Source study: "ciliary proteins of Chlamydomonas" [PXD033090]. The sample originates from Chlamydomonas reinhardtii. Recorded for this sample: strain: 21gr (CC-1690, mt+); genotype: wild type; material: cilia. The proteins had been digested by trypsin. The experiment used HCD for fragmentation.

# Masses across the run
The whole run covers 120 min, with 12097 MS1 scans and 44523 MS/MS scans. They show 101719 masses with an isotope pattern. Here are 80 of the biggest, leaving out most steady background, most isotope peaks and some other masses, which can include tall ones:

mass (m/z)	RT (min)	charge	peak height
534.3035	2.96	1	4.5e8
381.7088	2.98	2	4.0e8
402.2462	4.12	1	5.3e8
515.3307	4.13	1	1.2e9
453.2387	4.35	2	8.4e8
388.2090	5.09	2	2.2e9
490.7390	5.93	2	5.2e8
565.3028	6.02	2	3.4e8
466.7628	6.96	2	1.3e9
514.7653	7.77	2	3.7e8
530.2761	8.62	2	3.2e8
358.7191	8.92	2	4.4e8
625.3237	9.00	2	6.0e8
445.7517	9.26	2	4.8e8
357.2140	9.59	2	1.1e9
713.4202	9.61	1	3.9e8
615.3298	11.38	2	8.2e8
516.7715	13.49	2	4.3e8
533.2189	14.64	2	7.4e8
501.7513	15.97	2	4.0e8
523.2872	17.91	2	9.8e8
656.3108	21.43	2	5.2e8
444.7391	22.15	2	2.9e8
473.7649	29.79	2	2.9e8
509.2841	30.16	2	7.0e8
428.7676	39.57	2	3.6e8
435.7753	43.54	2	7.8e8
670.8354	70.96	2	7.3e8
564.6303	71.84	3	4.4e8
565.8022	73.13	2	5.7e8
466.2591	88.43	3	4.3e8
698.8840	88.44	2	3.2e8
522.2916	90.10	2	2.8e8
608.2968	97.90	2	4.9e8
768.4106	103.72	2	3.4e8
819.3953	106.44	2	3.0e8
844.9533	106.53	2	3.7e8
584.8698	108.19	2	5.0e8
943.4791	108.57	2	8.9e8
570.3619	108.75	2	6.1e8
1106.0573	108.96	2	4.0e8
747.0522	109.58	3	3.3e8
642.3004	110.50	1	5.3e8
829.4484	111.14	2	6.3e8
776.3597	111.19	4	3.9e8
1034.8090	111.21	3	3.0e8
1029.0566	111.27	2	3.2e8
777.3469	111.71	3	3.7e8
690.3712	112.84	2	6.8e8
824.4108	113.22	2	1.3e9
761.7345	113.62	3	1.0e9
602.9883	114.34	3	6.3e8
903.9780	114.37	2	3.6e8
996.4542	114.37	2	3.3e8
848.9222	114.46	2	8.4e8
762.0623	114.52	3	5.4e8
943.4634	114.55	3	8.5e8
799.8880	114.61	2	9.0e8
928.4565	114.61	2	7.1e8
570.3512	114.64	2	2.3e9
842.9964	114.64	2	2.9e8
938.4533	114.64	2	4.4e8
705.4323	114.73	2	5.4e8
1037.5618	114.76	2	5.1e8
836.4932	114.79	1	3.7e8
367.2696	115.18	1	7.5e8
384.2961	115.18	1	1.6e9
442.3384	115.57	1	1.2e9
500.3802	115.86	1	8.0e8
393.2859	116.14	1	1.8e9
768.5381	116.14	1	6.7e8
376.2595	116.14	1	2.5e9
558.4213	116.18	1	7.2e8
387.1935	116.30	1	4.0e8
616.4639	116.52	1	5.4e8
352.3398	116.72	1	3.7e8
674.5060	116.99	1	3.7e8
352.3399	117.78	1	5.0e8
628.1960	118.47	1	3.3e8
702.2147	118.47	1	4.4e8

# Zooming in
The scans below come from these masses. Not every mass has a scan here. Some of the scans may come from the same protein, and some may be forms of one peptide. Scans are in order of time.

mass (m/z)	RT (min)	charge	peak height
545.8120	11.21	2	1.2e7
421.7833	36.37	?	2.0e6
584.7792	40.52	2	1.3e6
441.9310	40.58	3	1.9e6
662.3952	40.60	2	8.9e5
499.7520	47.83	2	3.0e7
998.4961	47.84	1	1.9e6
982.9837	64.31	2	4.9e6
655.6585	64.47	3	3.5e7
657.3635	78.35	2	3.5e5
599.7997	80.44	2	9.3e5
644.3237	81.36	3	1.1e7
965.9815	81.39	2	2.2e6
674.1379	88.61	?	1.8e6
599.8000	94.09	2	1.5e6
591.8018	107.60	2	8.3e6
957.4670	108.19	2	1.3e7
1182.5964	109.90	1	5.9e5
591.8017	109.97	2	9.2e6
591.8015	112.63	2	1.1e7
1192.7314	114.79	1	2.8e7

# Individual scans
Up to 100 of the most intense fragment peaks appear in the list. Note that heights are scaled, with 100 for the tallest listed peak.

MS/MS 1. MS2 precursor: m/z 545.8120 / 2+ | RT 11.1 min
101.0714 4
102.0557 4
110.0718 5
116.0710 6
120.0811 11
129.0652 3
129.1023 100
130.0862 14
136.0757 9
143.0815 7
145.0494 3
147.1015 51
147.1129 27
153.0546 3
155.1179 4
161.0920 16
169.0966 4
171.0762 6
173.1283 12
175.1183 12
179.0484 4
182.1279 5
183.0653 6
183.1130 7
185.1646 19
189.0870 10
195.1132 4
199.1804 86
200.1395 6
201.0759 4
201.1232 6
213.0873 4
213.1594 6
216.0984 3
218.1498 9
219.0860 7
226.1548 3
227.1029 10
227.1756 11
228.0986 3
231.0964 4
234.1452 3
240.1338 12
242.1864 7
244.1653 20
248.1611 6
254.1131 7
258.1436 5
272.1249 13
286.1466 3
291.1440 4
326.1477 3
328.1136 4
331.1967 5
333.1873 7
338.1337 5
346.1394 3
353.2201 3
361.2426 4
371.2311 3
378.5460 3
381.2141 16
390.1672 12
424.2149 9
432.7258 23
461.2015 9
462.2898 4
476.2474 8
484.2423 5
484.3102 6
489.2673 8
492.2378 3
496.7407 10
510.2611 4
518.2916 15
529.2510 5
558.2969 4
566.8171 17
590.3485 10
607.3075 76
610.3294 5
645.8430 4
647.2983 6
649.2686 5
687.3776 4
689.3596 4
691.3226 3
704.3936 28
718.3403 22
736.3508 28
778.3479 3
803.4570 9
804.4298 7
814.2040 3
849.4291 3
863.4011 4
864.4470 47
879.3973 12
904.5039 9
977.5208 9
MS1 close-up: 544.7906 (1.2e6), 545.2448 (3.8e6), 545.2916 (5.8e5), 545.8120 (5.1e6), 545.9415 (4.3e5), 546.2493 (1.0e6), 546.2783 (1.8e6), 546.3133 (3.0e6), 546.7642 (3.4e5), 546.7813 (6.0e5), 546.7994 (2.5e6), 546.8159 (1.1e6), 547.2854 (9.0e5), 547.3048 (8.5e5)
Fragment annotation:
147.1129	y1
218.1498	y2
381.2141	y3
510.2611	y4
607.3075	y5
736.3508	y6
864.4470	y7
432.7258	y7^2
977.5208	y8
489.2673	y8^2
227.1756	b2
484.3102	b4
129.1023	y1-H2O
130.0862	y1-NH3
200.1395	y2-H2O
201.1232	y2-NH3
718.3403	y6-H2O
424.2149	y7-NH3^2
234.1452	b4-NH3^2
199.1804	a2
353.2201	internal IKE-H2O
371.2311	internal IKE
390.1672	internal PEY
461.2015	internal PEYA
484.2423	internal KEPE
102.0557	Imm-E
136.0757	Imm-Y
Top hit: IIKEPEYAK
Confidence: firm, 99%
From: Fungal lipase-type domain-containing protein (CHLRE_09g390615v5, A0A2K3DE56)

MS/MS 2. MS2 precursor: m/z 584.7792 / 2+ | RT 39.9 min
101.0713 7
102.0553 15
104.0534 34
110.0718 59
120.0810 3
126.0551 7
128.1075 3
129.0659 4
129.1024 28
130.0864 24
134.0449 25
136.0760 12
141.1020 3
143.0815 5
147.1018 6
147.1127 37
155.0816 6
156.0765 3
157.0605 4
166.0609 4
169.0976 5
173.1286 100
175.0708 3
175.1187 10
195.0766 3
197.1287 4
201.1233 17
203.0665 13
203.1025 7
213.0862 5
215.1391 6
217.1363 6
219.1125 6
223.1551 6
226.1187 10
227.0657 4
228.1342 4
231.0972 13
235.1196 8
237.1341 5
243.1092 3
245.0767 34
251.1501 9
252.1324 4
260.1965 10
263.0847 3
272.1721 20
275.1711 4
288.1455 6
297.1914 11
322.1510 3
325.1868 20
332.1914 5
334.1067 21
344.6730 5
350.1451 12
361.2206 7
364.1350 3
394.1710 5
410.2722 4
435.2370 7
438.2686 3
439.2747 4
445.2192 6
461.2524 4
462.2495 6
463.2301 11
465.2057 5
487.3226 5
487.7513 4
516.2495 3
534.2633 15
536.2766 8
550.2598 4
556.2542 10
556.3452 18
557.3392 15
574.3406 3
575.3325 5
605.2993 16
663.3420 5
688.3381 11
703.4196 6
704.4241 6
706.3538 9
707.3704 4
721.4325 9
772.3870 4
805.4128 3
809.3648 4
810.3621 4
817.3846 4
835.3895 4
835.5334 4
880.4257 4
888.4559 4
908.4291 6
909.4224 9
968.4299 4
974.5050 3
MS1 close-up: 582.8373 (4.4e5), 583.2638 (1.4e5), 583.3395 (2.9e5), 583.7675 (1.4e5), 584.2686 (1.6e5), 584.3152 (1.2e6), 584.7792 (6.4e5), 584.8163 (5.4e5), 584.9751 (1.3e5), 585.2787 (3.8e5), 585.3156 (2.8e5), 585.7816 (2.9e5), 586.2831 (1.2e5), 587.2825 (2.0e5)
Fragment annotation:
134.0449	y1
263.0847	y2
364.1350	y3
968.4299	y9
201.1233	b2
550.2598	b5
663.3420	b6
805.4128	b8
245.0767	y2-H2O
888.4559	b9-H2O
173.1286	a2
350.1451	internal PDH
463.2301	internal LPDH
534.2633	internal PDHLA
605.2993	internal PDHLAA
102.0553	Imm-E
110.0718	Imm-H
Top hit: SLPDHLAATED
Confidence: tentative, 55%
Runners-up: anything else - tentative, 45%
From: Fungal lipase-type domain-containing protein (CHLRE_09g390615v5, A0A2K3DE56), if the peptide is right

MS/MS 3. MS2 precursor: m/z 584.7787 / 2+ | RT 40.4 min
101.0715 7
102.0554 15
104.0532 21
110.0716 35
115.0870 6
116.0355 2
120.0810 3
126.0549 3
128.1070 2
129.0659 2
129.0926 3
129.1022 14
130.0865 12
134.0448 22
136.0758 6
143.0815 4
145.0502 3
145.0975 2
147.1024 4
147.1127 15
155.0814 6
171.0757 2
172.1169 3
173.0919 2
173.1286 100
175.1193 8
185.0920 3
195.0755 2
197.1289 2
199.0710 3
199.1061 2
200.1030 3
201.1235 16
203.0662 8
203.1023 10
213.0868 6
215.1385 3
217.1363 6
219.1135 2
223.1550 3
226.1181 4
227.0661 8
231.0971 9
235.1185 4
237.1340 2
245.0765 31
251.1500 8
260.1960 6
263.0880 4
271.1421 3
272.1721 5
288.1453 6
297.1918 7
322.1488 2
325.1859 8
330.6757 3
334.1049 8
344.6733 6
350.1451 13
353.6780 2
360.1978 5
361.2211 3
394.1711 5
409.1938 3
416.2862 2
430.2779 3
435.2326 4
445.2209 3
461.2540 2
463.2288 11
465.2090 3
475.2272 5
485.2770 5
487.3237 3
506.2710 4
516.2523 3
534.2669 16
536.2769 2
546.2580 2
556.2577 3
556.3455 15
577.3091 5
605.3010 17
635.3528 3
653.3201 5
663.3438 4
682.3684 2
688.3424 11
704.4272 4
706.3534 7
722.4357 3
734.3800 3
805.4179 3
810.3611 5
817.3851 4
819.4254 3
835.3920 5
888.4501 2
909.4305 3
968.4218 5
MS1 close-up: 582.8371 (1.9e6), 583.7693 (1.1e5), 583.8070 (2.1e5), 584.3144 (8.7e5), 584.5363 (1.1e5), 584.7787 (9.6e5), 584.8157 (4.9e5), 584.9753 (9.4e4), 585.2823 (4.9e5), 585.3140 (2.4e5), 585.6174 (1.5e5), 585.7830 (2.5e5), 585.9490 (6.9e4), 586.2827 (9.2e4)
Fragment annotation:
134.0448	y1
263.0880	y2
968.4218	y9
201.1235	b2
663.3438	b6
734.3800	b7
805.4179	b8
116.0355	y1-H2O
245.0765	y2-H2O
888.4501	b9-H2O
173.1286	a2
635.3528	a6
350.1451	internal PDH
463.2288	internal LPDH
534.2669	internal PDHLA
605.3010	internal PDHLAA
102.0554	Imm-E
110.0716	Imm-H
Top hit: SLPDHLAATED
Confidence: firm, 98%
From: Fungal lipase-type domain-containing protein (CHLRE_09g390615v5, A0A2K3DE56)

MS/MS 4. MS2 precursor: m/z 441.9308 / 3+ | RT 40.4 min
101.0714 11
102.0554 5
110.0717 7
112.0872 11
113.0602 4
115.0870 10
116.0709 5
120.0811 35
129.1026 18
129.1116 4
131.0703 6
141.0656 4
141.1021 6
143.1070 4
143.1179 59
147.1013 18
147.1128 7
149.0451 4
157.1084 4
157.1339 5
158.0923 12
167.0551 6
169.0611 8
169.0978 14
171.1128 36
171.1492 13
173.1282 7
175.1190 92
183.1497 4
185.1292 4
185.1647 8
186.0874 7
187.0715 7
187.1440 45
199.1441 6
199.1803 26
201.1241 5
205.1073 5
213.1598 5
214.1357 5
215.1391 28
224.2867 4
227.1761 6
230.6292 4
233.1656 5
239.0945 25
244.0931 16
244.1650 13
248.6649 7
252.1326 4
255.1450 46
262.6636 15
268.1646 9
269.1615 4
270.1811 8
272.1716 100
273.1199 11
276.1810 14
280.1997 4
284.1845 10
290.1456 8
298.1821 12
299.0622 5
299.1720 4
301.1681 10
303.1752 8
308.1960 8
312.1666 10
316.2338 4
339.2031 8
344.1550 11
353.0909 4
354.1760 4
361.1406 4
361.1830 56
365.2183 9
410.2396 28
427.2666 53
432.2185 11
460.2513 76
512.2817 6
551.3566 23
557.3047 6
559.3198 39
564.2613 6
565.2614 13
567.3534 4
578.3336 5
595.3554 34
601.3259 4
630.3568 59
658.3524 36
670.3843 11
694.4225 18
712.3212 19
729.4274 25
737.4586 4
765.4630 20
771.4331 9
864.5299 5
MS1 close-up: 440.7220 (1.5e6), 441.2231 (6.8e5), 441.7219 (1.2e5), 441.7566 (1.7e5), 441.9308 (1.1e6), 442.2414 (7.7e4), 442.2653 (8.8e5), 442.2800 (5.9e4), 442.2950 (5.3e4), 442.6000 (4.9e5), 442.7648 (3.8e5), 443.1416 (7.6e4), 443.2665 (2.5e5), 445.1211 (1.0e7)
Fragment annotation:
175.1190	y1
290.1456	y2
361.1830	y3
460.2513	y4
230.6292	y4^2
559.3198	y5
630.3568	y6
729.4274	y7
365.2183	y7^2
427.2666	b4
214.1357	b4^2
262.6636	b5^2
595.3554	b6
298.1821	b6^2
694.4225	b7
765.4630	b8
864.5299	b9
157.1084	y1-H2O
158.0923	y1-NH3
273.1199	y2-NH3
344.1550	y3-NH3
141.1021	b3-H2O^2
410.2396	b4-NH3
578.3336	b6-NH3
339.2031	b7-NH3^2
268.1646	internal PAV
270.1811	internal VAV
299.1720	internal LGQ
354.1760	internal GQPA
101.0714	Imm-Q
112.0872	Imm-R-NH3
Top hit: KLGQPAVAVVADR
Confidence: firm, 99%
From: Fungal lipase-type domain-containing protein (CHLRE_09g390615v5, A0A2K3DE56)

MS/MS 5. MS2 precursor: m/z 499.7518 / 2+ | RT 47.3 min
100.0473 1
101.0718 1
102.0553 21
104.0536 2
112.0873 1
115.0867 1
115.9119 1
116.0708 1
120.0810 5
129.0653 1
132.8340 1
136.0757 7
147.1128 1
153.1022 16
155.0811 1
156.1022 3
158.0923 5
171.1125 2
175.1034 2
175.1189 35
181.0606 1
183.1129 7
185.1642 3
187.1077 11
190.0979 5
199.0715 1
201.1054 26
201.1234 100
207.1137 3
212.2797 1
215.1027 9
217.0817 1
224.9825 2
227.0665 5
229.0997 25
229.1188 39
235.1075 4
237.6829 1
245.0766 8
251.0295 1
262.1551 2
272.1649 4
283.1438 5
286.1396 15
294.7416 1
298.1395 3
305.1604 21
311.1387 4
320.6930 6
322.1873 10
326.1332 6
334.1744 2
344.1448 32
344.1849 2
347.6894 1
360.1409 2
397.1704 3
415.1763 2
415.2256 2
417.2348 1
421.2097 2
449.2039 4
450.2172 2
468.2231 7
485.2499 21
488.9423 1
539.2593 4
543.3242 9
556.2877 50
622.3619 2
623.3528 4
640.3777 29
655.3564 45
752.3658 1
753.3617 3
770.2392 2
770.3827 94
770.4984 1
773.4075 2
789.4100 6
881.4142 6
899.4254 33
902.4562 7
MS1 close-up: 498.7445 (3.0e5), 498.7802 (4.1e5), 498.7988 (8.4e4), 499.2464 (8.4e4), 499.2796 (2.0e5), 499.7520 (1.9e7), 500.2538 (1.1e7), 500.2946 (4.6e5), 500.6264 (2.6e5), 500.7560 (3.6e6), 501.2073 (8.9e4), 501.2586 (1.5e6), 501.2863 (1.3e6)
Fragment annotation:
175.1189	y1
322.1873	y2
485.2499	y3
556.2877	y4
655.3564	y5
770.3827	y6
899.4254	y7
450.2172	y7^2
229.1188	b2
344.1448	b3
158.0923	y1-NH3
305.1604	y2-NH3
468.2231	y3-NH3
539.2593	y4-NH3
752.3658	y6-H2O
753.3617	y6-NH3
881.4142	y7-H2O
326.1332	b3-H2O
201.1234	a2
171.1125	internal VA
187.1077	internal DV-CO
207.1137	internal AY-CO
215.1027	internal DV
217.0817	internal ED-CO
227.0665	internal ED-H2O
235.1075	internal AY
245.0766	internal ED
283.1438	internal YF-CO
286.1396	internal DVA
311.1387	internal YF
334.1744	internal VAY
449.2039	internal DVAY
102.0553	Imm-E
112.0873	Imm-R-NH3
120.0810	Imm-F
136.0757	Imm-Y
Top hit: VEDVAYFR
Confidence: firm, 99%
From: Fungal lipase-type domain-containing protein (CHLRE_09g390615v5, A0A2K3DE56)

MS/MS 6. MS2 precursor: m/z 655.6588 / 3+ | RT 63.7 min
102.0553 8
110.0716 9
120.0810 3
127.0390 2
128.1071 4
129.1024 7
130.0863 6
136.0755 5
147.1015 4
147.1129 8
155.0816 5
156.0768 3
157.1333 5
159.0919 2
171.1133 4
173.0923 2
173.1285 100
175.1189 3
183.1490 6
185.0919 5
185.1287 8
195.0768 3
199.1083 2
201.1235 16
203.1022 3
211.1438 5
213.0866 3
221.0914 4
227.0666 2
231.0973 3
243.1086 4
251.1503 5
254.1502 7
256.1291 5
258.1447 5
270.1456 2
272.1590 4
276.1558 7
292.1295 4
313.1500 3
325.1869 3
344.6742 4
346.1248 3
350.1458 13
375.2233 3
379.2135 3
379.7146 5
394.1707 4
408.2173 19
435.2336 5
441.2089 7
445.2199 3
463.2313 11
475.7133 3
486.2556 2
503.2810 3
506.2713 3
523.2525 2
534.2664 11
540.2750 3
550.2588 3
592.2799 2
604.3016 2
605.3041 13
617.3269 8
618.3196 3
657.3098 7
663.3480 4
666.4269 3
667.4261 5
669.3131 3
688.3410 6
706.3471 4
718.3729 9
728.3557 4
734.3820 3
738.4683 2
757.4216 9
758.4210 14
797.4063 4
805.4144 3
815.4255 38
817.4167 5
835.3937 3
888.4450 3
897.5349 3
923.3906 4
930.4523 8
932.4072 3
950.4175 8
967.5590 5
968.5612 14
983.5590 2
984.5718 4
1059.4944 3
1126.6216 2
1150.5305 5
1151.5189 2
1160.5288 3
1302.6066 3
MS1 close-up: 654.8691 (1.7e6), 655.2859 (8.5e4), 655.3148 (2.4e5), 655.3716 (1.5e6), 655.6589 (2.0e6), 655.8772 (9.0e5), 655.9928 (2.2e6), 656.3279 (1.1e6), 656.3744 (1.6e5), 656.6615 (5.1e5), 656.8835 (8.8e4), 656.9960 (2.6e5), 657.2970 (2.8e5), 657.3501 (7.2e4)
Relative to scan 3, the neutral mass is about 796.41 Da heavier. The peaks in common include that scan's b2, b6, b7 and b8. Moved by the same mass: scan 3's y1 to 930.4523 (y8 here), y2 to 1059.4944 (y9 here).
Fragment annotation:
147.1129	y1
276.1558	y2
375.2233	y3
503.2810	y4
617.3269	y5
718.3729	y6
815.4255	y7
408.2173	y7^2
930.4523	y8
1059.4944	y9
1160.5288	y10
1302.6066	y12
201.1235	b2
550.2588	b5
663.3480	b6
734.3820	b7
805.4144	b8
1150.5305	b11
129.1024	y1-H2O
130.0863	y1-NH3
258.1447	y2-H2O
486.2556	y4-NH3
797.4063	y7-H2O
888.4450	b9-H2O
173.1285	a2
155.0816	internal AT-H2O
157.1333	internal LA-CO
171.1133	internal PT-CO
173.0923	internal AT
183.1490	internal LP-CO
185.0919	internal PD-CO
185.1287	internal LA
199.1083	internal PT
203.1022	internal TE-CO
211.1438	internal LP
213.0866	internal PD
231.0973	internal TE
243.1086	internal NQ
251.1503	internal HL
313.1500	internal PTN
346.1248	internal TED
350.1458	internal PDH
441.2089	internal PTNQ
463.2313	internal LPDH
534.2664	internal PDHLA
540.2750	internal PTNQV
605.3041	internal PDHLAA
102.0553	Imm-E
110.0716	Imm-H
Top hit: SLPDHLAATEDPTNQVEK
Confidence: firm, 99%
From: Fungal lipase-type domain-containing protein (CHLRE_09g390615v5, A0A2K3DE56)

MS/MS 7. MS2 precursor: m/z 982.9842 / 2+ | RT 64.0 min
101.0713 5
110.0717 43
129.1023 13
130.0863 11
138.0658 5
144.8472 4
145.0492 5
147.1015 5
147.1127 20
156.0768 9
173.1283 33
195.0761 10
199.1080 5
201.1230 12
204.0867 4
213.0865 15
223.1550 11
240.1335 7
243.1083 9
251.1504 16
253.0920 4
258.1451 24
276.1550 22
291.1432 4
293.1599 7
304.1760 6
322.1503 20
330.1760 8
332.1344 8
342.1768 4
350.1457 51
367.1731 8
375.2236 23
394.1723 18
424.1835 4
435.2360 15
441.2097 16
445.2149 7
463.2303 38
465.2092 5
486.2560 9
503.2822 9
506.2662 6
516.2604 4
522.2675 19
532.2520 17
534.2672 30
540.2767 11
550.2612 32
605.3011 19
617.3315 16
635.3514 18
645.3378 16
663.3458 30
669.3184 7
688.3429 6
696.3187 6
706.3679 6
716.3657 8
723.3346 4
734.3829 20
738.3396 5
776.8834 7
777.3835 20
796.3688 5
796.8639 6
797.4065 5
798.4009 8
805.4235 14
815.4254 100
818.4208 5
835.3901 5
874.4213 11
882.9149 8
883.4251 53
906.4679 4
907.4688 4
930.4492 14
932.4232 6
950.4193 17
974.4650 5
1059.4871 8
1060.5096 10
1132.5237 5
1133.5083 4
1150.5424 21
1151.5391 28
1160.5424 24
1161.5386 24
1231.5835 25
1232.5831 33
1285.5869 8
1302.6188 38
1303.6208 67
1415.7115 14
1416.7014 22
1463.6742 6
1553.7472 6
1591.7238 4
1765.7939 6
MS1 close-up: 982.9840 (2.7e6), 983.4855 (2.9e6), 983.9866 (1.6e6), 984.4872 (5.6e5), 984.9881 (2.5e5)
Same neutral mass as scan 6, in a different charge state and at about the same time. Recurring here: scan 6's y3, y4, y5, y7, y8, y9, y10 and y12.
Fragment annotation:
147.1127	y1
276.1550	y2
375.2236	y3
503.2822	y4
617.3315	y5
815.4254	y7
930.4492	y8
1059.4871	y9
1160.5424	y10
1231.5835	y11
1302.6188	y12
1415.7115	y13
776.8834	y14^2
882.9149	y16^2
201.1230	b2
550.2612	b5
663.3458	b6
734.3829	b7
805.4235	b8
906.4679	b9
1150.5424	b11
129.1023	y1-H2O
130.0863	y1-NH3
258.1451	y2-H2O
486.2560	y4-NH3
798.4009	y7-NH3
1285.5869	y12-NH3
532.2520	b5-H2O
645.3378	b6-H2O
716.3657	b7-H2O
1132.5237	b11-H2O
723.3346	b14-NH3^2
173.1283	a2
522.2675	a5
635.3514	a6
974.4650	parent-NH3^2
199.1080	internal PT
213.0865	internal PD
223.1550	internal HL-CO
243.1083	internal NQ
251.1504	internal HL
253.0920	internal DH
342.1768	internal NQV
350.1457	internal PDH
441.2097	internal PTNQ
463.2303	internal LPDH
534.2672	internal PDHLA
540.2767	internal PTNQV
605.3011	internal PDHLAA
669.3184	internal PTNQVE
101.0713	Imm-Q
110.0717	Imm-H
907.4688	b9 isotope
1151.5391	b11 isotope
1161.5386	y10 isotope
1232.5831	y11 isotope
Top hit: SLPDHLAATEDPTNQVEK
Confidence: firm, 99%
From: Fungal lipase-type domain-containing protein (CHLRE_09g390615v5, A0A2K3DE56)

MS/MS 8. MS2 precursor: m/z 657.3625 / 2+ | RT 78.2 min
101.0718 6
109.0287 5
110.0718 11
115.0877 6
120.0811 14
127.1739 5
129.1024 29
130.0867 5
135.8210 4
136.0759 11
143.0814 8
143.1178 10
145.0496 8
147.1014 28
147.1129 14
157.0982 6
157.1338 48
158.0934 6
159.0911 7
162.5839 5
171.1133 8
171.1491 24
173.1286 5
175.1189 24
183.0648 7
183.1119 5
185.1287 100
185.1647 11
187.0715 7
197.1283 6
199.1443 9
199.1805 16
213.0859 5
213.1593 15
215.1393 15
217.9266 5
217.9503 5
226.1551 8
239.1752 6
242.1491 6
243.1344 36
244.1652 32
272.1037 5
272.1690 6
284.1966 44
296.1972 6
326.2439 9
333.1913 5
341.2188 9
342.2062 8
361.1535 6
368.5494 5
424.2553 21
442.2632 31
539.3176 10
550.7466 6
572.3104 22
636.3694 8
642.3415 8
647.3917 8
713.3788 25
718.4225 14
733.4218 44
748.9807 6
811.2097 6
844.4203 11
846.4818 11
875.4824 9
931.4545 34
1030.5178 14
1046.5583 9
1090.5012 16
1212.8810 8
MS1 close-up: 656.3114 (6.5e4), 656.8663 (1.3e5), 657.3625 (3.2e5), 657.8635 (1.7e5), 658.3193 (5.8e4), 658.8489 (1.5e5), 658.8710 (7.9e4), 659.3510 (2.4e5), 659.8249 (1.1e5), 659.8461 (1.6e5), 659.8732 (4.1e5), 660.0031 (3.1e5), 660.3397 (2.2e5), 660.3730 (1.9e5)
Fragment annotation:
147.1129	y1
244.1652	y2
442.2632	y4
642.3415	y6
713.3788	y7
844.4203	y8
931.4545	y9
1030.5178	y10
185.1287	b2
284.1966	b3
129.1024	y1-H2O
130.0867	y1-NH3
226.1551	y2-H2O
424.2553	y4-H2O
157.1338	a2
361.1535	internal SMAA
Top hit: ALVVSMAAEPTPK
Confidence: firm, 99%
From: Fungal lipase-type domain-containing protein (CHLRE_09g390615v5, A0A2K3DE56)

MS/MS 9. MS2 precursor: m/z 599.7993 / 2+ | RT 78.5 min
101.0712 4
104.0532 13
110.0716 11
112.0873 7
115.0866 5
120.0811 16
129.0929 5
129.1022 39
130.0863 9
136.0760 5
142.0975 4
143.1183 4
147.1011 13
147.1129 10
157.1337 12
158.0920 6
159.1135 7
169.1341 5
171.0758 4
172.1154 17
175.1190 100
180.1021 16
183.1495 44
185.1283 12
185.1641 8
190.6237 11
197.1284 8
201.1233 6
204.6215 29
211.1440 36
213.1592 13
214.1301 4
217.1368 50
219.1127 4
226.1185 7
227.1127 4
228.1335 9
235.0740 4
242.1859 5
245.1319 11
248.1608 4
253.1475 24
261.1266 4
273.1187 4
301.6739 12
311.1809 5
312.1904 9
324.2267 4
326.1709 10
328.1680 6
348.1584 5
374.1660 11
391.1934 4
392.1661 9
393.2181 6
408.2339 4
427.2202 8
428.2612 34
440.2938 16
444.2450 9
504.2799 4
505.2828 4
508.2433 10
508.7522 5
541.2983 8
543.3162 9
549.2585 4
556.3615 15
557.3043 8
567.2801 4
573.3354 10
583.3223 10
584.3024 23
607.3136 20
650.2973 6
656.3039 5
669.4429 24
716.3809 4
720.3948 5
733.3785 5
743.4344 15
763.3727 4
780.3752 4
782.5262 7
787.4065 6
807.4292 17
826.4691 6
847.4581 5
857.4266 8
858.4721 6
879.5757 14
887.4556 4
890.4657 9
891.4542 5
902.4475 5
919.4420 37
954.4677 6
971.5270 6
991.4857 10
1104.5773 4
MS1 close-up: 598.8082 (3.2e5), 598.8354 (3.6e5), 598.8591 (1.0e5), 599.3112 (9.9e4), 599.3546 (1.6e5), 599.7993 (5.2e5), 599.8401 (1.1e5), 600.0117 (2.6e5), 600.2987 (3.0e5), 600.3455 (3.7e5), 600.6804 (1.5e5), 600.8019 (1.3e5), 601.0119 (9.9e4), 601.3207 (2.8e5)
Fragment annotation:
147.1129	y1
393.2181	y3
508.2433	y4
607.3136	y5
720.3948	y6
807.4292	y7
954.4677	y8
245.1319	b2
392.1661	b3
129.1022	y1-H2O
130.0863	y1-NH3
444.2450	y4-CH4SO
543.3162	y5-CH4SO
743.4344	y7-CH4SO
890.4657	y8-CH4SO
328.1680	b3-CH4SO
217.1368	a2
104.0532	Imm-M
Top hit: MLM(+15.99)SIVDM(+15.99)VK
Confidence: good, 85%
Runners-up: anything else - speculative, 15%
From: Fungal lipase-type domain-containing protein (CHLRE_09g390615v5, A0A2K3DE56)

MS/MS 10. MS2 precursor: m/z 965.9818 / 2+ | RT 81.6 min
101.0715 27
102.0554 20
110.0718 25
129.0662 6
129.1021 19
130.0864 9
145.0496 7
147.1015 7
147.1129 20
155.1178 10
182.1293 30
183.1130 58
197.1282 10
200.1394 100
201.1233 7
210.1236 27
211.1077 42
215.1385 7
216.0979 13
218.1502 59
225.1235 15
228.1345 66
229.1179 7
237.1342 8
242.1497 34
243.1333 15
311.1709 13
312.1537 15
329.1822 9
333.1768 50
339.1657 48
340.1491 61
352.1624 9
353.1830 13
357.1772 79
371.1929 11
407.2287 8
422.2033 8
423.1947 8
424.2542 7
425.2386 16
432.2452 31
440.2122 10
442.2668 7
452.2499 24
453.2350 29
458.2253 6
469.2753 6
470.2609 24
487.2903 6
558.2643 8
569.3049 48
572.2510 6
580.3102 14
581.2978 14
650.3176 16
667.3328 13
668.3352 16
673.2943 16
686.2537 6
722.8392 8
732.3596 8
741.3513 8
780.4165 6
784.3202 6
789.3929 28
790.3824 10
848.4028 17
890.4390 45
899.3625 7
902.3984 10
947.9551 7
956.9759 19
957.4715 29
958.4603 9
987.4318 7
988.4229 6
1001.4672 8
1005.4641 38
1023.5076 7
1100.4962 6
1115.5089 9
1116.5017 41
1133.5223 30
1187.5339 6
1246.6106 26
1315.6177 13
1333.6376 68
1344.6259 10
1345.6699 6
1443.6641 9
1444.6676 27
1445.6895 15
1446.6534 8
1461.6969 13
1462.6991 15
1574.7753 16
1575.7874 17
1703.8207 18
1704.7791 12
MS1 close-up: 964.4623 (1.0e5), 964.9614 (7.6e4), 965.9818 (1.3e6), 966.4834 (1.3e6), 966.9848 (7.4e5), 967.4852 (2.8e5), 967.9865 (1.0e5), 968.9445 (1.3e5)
Fragment annotation:
147.1129	y1
218.1502	y2
333.1768	y3
432.2452	y4
569.3049	y5
789.3929	y7
890.4390	y8
1005.4641	y9
1133.5223	y10
1246.6106	y11
1333.6376	y12
1461.6969	y13
1574.7753	y14
1703.8207	y15
228.1345	b2
357.1772	b3
470.2609	b4
129.1021	y1-H2O
130.0864	y1-NH3
201.1233	y2-NH3
1115.5089	y10-H2O
1116.5017	y10-NH3
558.2643	y10-H2O^2
1315.6177	y12-H2O
1444.6676	y13-NH3
722.8392	y13-NH3^2
210.1236	b2-H2O
211.1077	b2-NH3
339.1657	b3-H2O
340.1491	b3-NH3
452.2499	b4-H2O
453.2350	b4-NH3
580.3102	b5-H2O
581.2978	b5-NH3
1023.5076	b9-H2O
741.3513	b13-H2O^2
848.4028	b15-H2O^2
101.0715	a1
200.1394	a2
329.1822	a3
442.2668	a4
956.9759	parent-H2O^2
957.4715	parent-NH3^2
215.1385	internal EL-CO
216.0979	internal QS
225.1235	internal EL-H2O
229.1179	internal VE
237.1342	internal HV
242.1497	internal LQ
243.1333	internal EL
352.1624	internal HVD
353.1830	internal ELQ-H2O
371.1929	internal ELQ
458.2253	internal ELQS
102.0554	Imm-E
110.0718	Imm-H
1462.6991	y13 isotope
1575.7874	y14 isotope
Top hit: QVELQSLQDTGYHVDAK
Confidence: firm, 99%
From: Fungal lipase-type domain-containing protein (CHLRE_09g390615v5, A0A2K3DE56)

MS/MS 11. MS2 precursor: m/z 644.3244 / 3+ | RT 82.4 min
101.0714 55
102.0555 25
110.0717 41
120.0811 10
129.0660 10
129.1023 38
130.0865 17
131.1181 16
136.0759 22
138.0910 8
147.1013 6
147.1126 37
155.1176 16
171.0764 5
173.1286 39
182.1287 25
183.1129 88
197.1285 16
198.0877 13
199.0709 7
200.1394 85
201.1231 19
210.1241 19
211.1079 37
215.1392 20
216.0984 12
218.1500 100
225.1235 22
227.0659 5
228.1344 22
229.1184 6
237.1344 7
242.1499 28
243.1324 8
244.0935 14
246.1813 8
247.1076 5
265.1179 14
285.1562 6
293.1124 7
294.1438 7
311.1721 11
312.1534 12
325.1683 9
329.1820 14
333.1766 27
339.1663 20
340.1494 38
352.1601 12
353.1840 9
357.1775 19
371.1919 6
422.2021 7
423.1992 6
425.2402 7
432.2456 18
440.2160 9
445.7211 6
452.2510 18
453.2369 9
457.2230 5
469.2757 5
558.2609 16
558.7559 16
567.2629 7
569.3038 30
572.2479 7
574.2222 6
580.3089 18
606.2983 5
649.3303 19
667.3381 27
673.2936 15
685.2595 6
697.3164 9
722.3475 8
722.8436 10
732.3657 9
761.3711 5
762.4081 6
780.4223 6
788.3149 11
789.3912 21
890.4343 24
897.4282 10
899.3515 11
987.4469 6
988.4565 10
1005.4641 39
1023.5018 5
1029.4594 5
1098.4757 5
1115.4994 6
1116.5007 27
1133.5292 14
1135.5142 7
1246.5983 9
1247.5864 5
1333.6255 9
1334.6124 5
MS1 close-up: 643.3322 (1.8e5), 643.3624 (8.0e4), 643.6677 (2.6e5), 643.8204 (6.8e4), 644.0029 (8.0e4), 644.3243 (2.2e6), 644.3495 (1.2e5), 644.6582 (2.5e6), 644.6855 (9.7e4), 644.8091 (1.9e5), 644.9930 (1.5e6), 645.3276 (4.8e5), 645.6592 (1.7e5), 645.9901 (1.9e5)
The same neutral mass as scan 10, at another charge. Shared peaks include that scan's y4, y5, y7, y8, y9, y10, y11 and y12.
Fragment annotation:
147.1126	y1
218.1500	y2
333.1766	y3
432.2456	y4
569.3038	y5
285.1562	y5^2
732.3657	y6
789.3912	y7
890.4343	y8
445.7211	y8^2
1005.4641	y9
1133.5292	y10
567.2629	y10^2
1246.5983	y11
1333.6255	y12
228.1344	b2
357.1775	b3
129.1023	y1-H2O
130.0865	y1-NH3
201.1231	y2-NH3
987.4469	y9-H2O
1115.4994	y10-H2O
1116.5007	y10-NH3
558.2609	y10-H2O^2
558.7559	y10-NH3^2
722.3475	y13-H2O^2
722.8436	y13-NH3^2
210.1241	b2-H2O
211.1079	b2-NH3
339.1663	b3-H2O
340.1494	b3-NH3
452.2510	b4-H2O
453.2369	b4-NH3
580.3089	b5-H2O
667.3381	b6-H2O
780.4223	b7-H2O
1023.5018	b9-H2O
101.0714	a1
200.1394	a2
329.1820	a3
198.0877	internal QS-H2O
215.1392	internal EL-CO
216.0984	internal QS
225.1235	internal EL-H2O
229.1184	internal VE
237.1344	internal HV
242.1499	internal LQ
243.1324	internal EL
244.0935	internal QD
352.1601	internal HVD
353.1840	internal ELQ-H2O
371.1919	internal ELQ
423.1992	internal HVDA
102.0555	Imm-E
110.0717	Imm-H
136.0759	Imm-Y
Top hit: QVELQSLQDTGYHVDAK
Confidence: firm, 99%
From: Fungal lipase-type domain-containing protein (CHLRE_09g390615v5, A0A2K3DE56)

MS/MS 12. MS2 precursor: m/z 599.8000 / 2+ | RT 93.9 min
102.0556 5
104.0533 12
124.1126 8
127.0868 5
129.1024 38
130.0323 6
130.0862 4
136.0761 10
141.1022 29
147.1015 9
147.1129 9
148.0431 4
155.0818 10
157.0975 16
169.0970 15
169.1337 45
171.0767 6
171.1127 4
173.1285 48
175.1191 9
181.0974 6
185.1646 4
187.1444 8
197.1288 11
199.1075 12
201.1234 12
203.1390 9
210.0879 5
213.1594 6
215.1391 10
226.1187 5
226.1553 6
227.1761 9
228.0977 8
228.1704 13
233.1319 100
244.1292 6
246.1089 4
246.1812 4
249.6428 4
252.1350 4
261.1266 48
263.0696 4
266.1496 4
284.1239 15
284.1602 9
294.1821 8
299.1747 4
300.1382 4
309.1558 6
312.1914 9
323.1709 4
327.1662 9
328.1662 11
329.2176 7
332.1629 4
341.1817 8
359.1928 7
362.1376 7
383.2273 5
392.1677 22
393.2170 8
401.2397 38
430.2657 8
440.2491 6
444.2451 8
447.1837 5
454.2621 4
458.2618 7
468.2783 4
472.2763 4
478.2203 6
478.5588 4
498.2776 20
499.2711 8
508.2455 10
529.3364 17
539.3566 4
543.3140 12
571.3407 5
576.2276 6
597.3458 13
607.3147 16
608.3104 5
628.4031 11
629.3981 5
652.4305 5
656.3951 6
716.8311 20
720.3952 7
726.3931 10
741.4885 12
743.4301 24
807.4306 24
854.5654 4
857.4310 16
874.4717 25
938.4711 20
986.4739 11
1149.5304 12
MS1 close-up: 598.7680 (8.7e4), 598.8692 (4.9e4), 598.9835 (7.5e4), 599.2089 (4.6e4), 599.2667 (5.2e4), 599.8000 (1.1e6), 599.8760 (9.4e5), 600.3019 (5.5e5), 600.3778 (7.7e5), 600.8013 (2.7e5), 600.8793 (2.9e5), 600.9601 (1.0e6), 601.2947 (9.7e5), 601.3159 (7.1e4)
The same precursor as scan 9, but 15 min later. A modification may sit on another residue here, which would move the fragments between the two sites. Shared peaks include scan 9's b3, y1, y3, y4, y5, y6 and y7.
Fragment annotation:
147.1129	y1
246.1812	y2
393.2170	y3
508.2455	y4
607.3147	y5
720.3952	y6
807.4306	y7
938.4711	y8
261.1266	b2
392.1677	b3
129.1024	y1-H2O
130.0862	y1-NH3
228.1704	y2-H2O
329.2176	y3-CH4SO
444.2451	y4-CH4SO
543.3140	y5-CH4SO
656.3951	y6-CH4SO
743.4301	y7-CH4SO
874.4717	y8-CH4SO
197.1288	b2-CH4SO
233.1319	a2
332.1629	internal LMS
362.1376	internal VDM(+15.99)
104.0533	Imm-M
Top hit: M(+15.99)LMSIVDM(+15.99)VK
Confidence: firm, 99%
From: Fungal lipase-type domain-containing protein (CHLRE_09g390615v5, A0A2K3DE56)

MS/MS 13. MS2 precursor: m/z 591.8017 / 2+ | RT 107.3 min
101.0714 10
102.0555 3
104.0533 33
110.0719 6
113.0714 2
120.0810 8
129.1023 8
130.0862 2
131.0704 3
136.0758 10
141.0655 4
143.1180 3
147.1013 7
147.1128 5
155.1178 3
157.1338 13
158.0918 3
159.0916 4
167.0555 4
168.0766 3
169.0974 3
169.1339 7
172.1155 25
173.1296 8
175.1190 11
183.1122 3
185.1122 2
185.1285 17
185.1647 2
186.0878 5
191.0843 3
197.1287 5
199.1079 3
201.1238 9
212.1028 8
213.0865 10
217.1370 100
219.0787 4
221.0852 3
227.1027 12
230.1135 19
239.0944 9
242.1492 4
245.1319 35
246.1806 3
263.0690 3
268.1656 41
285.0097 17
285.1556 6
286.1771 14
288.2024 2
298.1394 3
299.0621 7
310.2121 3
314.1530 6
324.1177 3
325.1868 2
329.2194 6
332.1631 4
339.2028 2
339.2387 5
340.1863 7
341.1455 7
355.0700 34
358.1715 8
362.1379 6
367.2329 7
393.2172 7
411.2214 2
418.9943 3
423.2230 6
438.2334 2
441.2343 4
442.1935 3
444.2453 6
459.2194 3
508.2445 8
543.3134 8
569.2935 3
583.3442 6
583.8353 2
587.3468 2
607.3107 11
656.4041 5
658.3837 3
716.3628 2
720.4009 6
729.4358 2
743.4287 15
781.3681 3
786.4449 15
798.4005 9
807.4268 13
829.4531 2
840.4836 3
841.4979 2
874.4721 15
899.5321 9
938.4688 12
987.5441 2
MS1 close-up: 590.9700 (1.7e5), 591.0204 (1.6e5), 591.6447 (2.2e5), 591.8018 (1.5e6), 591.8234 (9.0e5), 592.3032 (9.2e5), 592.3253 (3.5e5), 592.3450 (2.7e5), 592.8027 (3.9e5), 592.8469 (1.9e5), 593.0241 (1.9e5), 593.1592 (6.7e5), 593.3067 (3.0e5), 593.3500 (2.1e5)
Against scan 9, the neutral mass is about 16.00 Da lighter. The peaks in common include that scan's b2, y1, y3, y4, y5, y6 and y7. Moved by the same mass: scan 9's y8 to 938.4688.
Fragment annotation:
147.1128	y1
246.1806	y2
393.2172	y3
508.2445	y4
607.3107	y5
720.4009	y6
807.4268	y7
938.4688	y8
245.1319	b2
129.1023	y1-H2O
130.0862	y1-NH3
329.2194	y3-CH4SO
444.2453	y4-CH4SO
543.3134	y5-CH4SO
743.4287	y7-CH4SO
874.4721	y8-CH4SO
217.1370	a2
314.1530	internal LMS-H2O
332.1631	internal LMS
362.1379	internal VDM(+15.99)
104.0533	Imm-M
Top hit: MLMSIVDM(+15.99)VK
Confidence: firm, 99%
From: Fungal lipase-type domain-containing protein (CHLRE_09g390615v5, A0A2K3DE56)

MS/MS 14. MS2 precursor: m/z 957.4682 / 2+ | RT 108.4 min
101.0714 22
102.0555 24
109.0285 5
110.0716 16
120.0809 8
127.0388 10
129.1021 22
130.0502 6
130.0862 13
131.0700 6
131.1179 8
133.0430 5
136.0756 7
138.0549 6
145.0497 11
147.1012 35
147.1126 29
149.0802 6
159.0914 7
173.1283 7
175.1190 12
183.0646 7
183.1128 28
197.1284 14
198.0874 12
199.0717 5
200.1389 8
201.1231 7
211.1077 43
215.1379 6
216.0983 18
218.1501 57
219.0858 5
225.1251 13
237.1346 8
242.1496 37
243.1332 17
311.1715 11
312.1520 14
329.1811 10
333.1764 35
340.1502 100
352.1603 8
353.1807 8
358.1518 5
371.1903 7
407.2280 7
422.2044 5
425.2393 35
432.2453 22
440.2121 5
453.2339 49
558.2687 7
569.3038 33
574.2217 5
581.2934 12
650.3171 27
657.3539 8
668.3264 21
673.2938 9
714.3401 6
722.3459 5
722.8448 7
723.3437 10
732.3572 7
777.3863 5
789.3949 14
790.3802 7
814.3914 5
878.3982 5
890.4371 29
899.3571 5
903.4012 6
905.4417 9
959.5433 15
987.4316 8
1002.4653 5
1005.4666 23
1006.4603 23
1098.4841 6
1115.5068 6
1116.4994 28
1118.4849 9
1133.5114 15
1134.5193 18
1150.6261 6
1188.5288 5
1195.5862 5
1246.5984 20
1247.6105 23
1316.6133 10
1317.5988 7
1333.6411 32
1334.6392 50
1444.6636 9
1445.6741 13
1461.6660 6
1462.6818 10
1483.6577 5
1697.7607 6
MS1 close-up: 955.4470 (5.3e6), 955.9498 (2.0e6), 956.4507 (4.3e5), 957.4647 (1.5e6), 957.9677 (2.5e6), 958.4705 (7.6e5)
Relative to scan 10, this peptide measures about 17.03 Da lighter. Recurring here: scan 10's y4, y5, y7, y8, y9, y10, y11 and y12. Shifted by that mass: that scan's b2 to 211.1077, b3 to 340.1502, b4 to 453.2339.
Fragment annotation:
147.1126	y1
218.1501	y2
333.1764	y3
432.2453	y4
569.3038	y5
789.3949	y7
890.4371	y8
1005.4666	y9
1133.5114	y10
1246.5984	y11
1333.6411	y12
211.1077	b2
340.1502	b3
453.2339	b4
581.2934	b5
668.3264	b6
129.1021	y1-H2O
130.0862	y1-NH3
200.1389	y2-H2O
201.1231	y2-NH3
1115.5068	y10-H2O
1116.4994	y10-NH3
1316.6133	y12-NH3
1444.6636	y13-NH3
722.3459	y13-H2O^2
722.8448	y13-NH3^2
650.3171	b6-H2O
183.1128	a2
312.1520	a3
425.2393	a4
198.0874	internal QS-H2O
215.1379	internal EL-CO
216.0983	internal QS
225.1251	internal EL-H2O
237.1346	internal HV
242.1496	internal LQ
243.1332	internal EL
311.1715	internal LQS-H2O
329.1811	internal LQS
352.1603	internal HVD
353.1807	internal ELQ-H2O
358.1518	internal GYH
371.1903	internal ELQ
101.0714	Imm-Q
102.0555	Imm-E
110.0716	Imm-H
136.0756	Imm-Y
723.3437	y13-NH3^2 isotope
1134.5193	y10 isotope
1247.6105	y11 isotope
1334.6392	y12 isotope
1445.6741	y13-NH3 isotope
Top hit: (-17.03)-QVELQSLQDTGYHVDAK
Confidence: firm, 99%
From: Fungal lipase-type domain-containing protein (CHLRE_09g390615v5, A0A2K3DE56)

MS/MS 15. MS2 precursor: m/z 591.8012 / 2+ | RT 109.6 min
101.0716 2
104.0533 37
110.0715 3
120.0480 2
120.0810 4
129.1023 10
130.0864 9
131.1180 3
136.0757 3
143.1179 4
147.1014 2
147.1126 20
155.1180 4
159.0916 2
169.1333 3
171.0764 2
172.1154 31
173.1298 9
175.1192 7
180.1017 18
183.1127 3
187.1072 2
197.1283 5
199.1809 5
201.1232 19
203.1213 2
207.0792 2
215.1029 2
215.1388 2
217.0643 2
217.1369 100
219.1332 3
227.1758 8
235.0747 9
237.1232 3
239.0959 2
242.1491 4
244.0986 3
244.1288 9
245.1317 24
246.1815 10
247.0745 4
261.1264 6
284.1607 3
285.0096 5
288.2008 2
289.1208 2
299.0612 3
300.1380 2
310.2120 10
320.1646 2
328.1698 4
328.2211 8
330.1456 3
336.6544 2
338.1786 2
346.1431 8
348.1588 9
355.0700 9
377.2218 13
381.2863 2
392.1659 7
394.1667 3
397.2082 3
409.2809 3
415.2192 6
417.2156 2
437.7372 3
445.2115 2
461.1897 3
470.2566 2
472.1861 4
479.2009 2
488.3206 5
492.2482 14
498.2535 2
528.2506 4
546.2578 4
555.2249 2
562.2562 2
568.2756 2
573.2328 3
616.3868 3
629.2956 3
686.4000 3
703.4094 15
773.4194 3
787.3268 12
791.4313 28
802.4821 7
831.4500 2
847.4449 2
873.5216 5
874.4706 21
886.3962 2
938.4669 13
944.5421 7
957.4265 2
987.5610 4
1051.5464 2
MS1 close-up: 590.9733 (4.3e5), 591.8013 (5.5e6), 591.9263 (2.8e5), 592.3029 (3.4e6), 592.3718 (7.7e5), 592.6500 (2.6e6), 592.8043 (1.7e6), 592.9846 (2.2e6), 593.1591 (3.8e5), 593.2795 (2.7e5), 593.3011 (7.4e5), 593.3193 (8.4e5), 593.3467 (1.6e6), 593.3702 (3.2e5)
Same precursor as scan 13, but 2 min later. A modification may sit on another residue here, which would move the fragments between the two sites. Shared peaks include that scan's b2, y1, y2 and y8.
Fragment annotation:
147.1126	y1
246.1815	y2
377.2218	y3
492.2482	y4
791.4313	y7
938.4669	y8
1051.5464	y9
245.1317	b2
392.1659	b3
479.2009	b4
129.1023	y1-H2O
130.0864	y1-NH3
773.4194	y7-H2O
874.4706	y8-CH4SO
328.1698	b3-CH4SO
461.1897	b4-H2O
217.1369	a2
173.1298	internal SI-CO
183.1127	internal SI-H2O
187.1072	internal VD-CO
201.1232	internal SI
207.0792	internal M(+15.99)S-CO
215.1029	internal VD
217.0643	internal M(+15.99)S-H2O
235.0747	internal M(+15.99)S
247.0745	internal DM
261.1264	internal LM(+15.99)
330.1456	internal LM(+15.99)S-H2O
346.1431	internal VDM
348.1588	internal LM(+15.99)S
415.2192	internal SIVD
445.2115	internal VDMV
104.0533	Imm-M
Top hit: MLM(+15.99)SIVDMVK
Confidence: firm, 99%
From: Fungal lipase-type domain-containing protein (CHLRE_09g390615v5, A0A2K3DE56)

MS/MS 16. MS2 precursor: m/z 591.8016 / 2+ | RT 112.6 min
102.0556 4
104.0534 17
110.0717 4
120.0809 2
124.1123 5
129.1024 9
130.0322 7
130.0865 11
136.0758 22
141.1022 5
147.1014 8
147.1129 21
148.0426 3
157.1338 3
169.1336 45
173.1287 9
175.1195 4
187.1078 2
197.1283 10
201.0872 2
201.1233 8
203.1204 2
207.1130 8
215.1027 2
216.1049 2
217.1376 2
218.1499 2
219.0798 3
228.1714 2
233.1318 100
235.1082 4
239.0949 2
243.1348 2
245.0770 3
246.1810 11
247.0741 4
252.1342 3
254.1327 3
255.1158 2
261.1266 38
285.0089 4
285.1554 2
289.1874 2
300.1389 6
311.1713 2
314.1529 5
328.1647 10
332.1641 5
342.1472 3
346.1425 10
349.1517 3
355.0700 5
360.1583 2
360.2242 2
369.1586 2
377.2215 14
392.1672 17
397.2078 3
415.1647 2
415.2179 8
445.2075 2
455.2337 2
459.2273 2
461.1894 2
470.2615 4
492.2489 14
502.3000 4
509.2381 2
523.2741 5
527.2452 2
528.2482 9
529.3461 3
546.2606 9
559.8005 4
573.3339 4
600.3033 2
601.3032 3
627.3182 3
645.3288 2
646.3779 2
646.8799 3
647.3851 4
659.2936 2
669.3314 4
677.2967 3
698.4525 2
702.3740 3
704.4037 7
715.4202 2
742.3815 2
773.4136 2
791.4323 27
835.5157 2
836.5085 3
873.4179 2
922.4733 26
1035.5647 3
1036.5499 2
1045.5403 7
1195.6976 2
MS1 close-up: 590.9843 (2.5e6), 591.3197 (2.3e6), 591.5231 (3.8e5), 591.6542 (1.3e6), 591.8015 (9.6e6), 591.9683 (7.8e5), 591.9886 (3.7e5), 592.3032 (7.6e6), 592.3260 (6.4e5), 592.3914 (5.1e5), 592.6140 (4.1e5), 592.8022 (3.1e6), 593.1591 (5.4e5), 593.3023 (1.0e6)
Same precursor as scan 15, but 3 min later. A modification may sit on another residue here, which would move the fragments between the two sites. Shared peaks include that scan's b3, y1, y2, y3, y4 and y7.
Fragment annotation:
147.1129	y1
246.1810	y2
377.2215	y3
492.2489	y4
704.4037	y6
791.4323	y7
922.4733	y8
1035.5647	y9
261.1266	b2
392.1672	b3
129.1024	y1-H2O
130.0865	y1-NH3
228.1714	y2-H2O
197.1283	b2-CH4SO
461.1894	b4-H2O
742.3815	b7-CH4SO
873.4179	b8-CH4SO
233.1318	a2
559.8005	parent-CH4SO^2
173.1287	internal SI-CO
187.1078	internal VD-CO
201.1233	internal SI
215.1027	internal VD
219.0798	internal MS
247.0741	internal DM
314.1529	internal LMS-H2O
332.1641	internal LMS
346.1425	internal VDM
415.2179	internal SIVD
459.2273	internal IVDM
104.0534	Imm-M
Top hit: M(+15.99)LMSIVDMVK
Confidence: firm, 99%
From: Fungal lipase-type domain-containing protein (CHLRE_09g390615v5, A0A2K3DE56)

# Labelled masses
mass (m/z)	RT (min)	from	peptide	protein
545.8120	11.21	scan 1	IIKEPEYAK	Fungal lipase-type domain-containing protein (A0A2K3DE56)
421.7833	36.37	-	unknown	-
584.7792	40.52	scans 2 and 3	SLPDHLAATED	Fungal lipase-type domain-containing protein (A0A2K3DE56)
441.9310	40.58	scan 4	KLGQPAVAVVADR	Fungal lipase-type domain-containing protein (A0A2K3DE56)
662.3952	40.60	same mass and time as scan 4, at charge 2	KLGQPAVAVVADR	Fungal lipase-type domain-containing protein (A0A2K3DE56)
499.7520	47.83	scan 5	VEDVAYFR	Fungal lipase-type domain-containing protein (A0A2K3DE56)
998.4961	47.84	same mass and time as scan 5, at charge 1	VEDVAYFR	Fungal lipase-type domain-containing protein (A0A2K3DE56)
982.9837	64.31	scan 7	SLPDHLAATEDPTNQVEK	Fungal lipase-type domain-containing protein (A0A2K3DE56)
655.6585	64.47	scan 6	SLPDHLAATEDPTNQVEK	Fungal lipase-type domain-containing protein (A0A2K3DE56)
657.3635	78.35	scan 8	ALVVSMAAEPTPK	Fungal lipase-type domain-containing protein (A0A2K3DE56)
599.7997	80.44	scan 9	MLM(+15.99)SIVDM(+15.99)VK	Fungal lipase-type domain-containing protein (A0A2K3DE56)
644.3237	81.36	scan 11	QVELQSLQDTGYHVDAK	Fungal lipase-type domain-containing protein (A0A2K3DE56)
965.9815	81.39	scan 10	QVELQSLQDTGYHVDAK	Fungal lipase-type domain-containing protein (A0A2K3DE56)
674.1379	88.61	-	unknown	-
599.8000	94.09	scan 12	M(+15.99)LMSIVDM(+15.99)VK	Fungal lipase-type domain-containing protein (A0A2K3DE56)
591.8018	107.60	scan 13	MLMSIVDM(+15.99)VK	Fungal lipase-type domain-containing protein (A0A2K3DE56)
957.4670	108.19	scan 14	(-17.03)-QVELQSLQDTGYHVDAK	Fungal lipase-type domain-containing protein (A0A2K3DE56)
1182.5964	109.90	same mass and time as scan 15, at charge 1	MLM(+15.99)SIVDMVK	Fungal lipase-type domain-containing protein (A0A2K3DE56)
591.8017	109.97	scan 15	MLM(+15.99)SIVDMVK	Fungal lipase-type domain-containing protein (A0A2K3DE56)
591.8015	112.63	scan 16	M(+15.99)LMSIVDMVK	Fungal lipase-type domain-containing protein (A0A2K3DE56)
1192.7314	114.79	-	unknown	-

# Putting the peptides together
- Scans 1, 3, 4, 5, 6, 7, 8, 9, 10, 11, 12, 13, 14, 15 and 16: 8 peptides of Fungal lipase-type domain-containing protein (CHLRE_09g390615v5, A0A2K3DE56). These scans cover residues 44-70, 74-83, 117-133, 150-162, 166-173 and 177-189 of its 483 residues. Scan 2 may belong here too.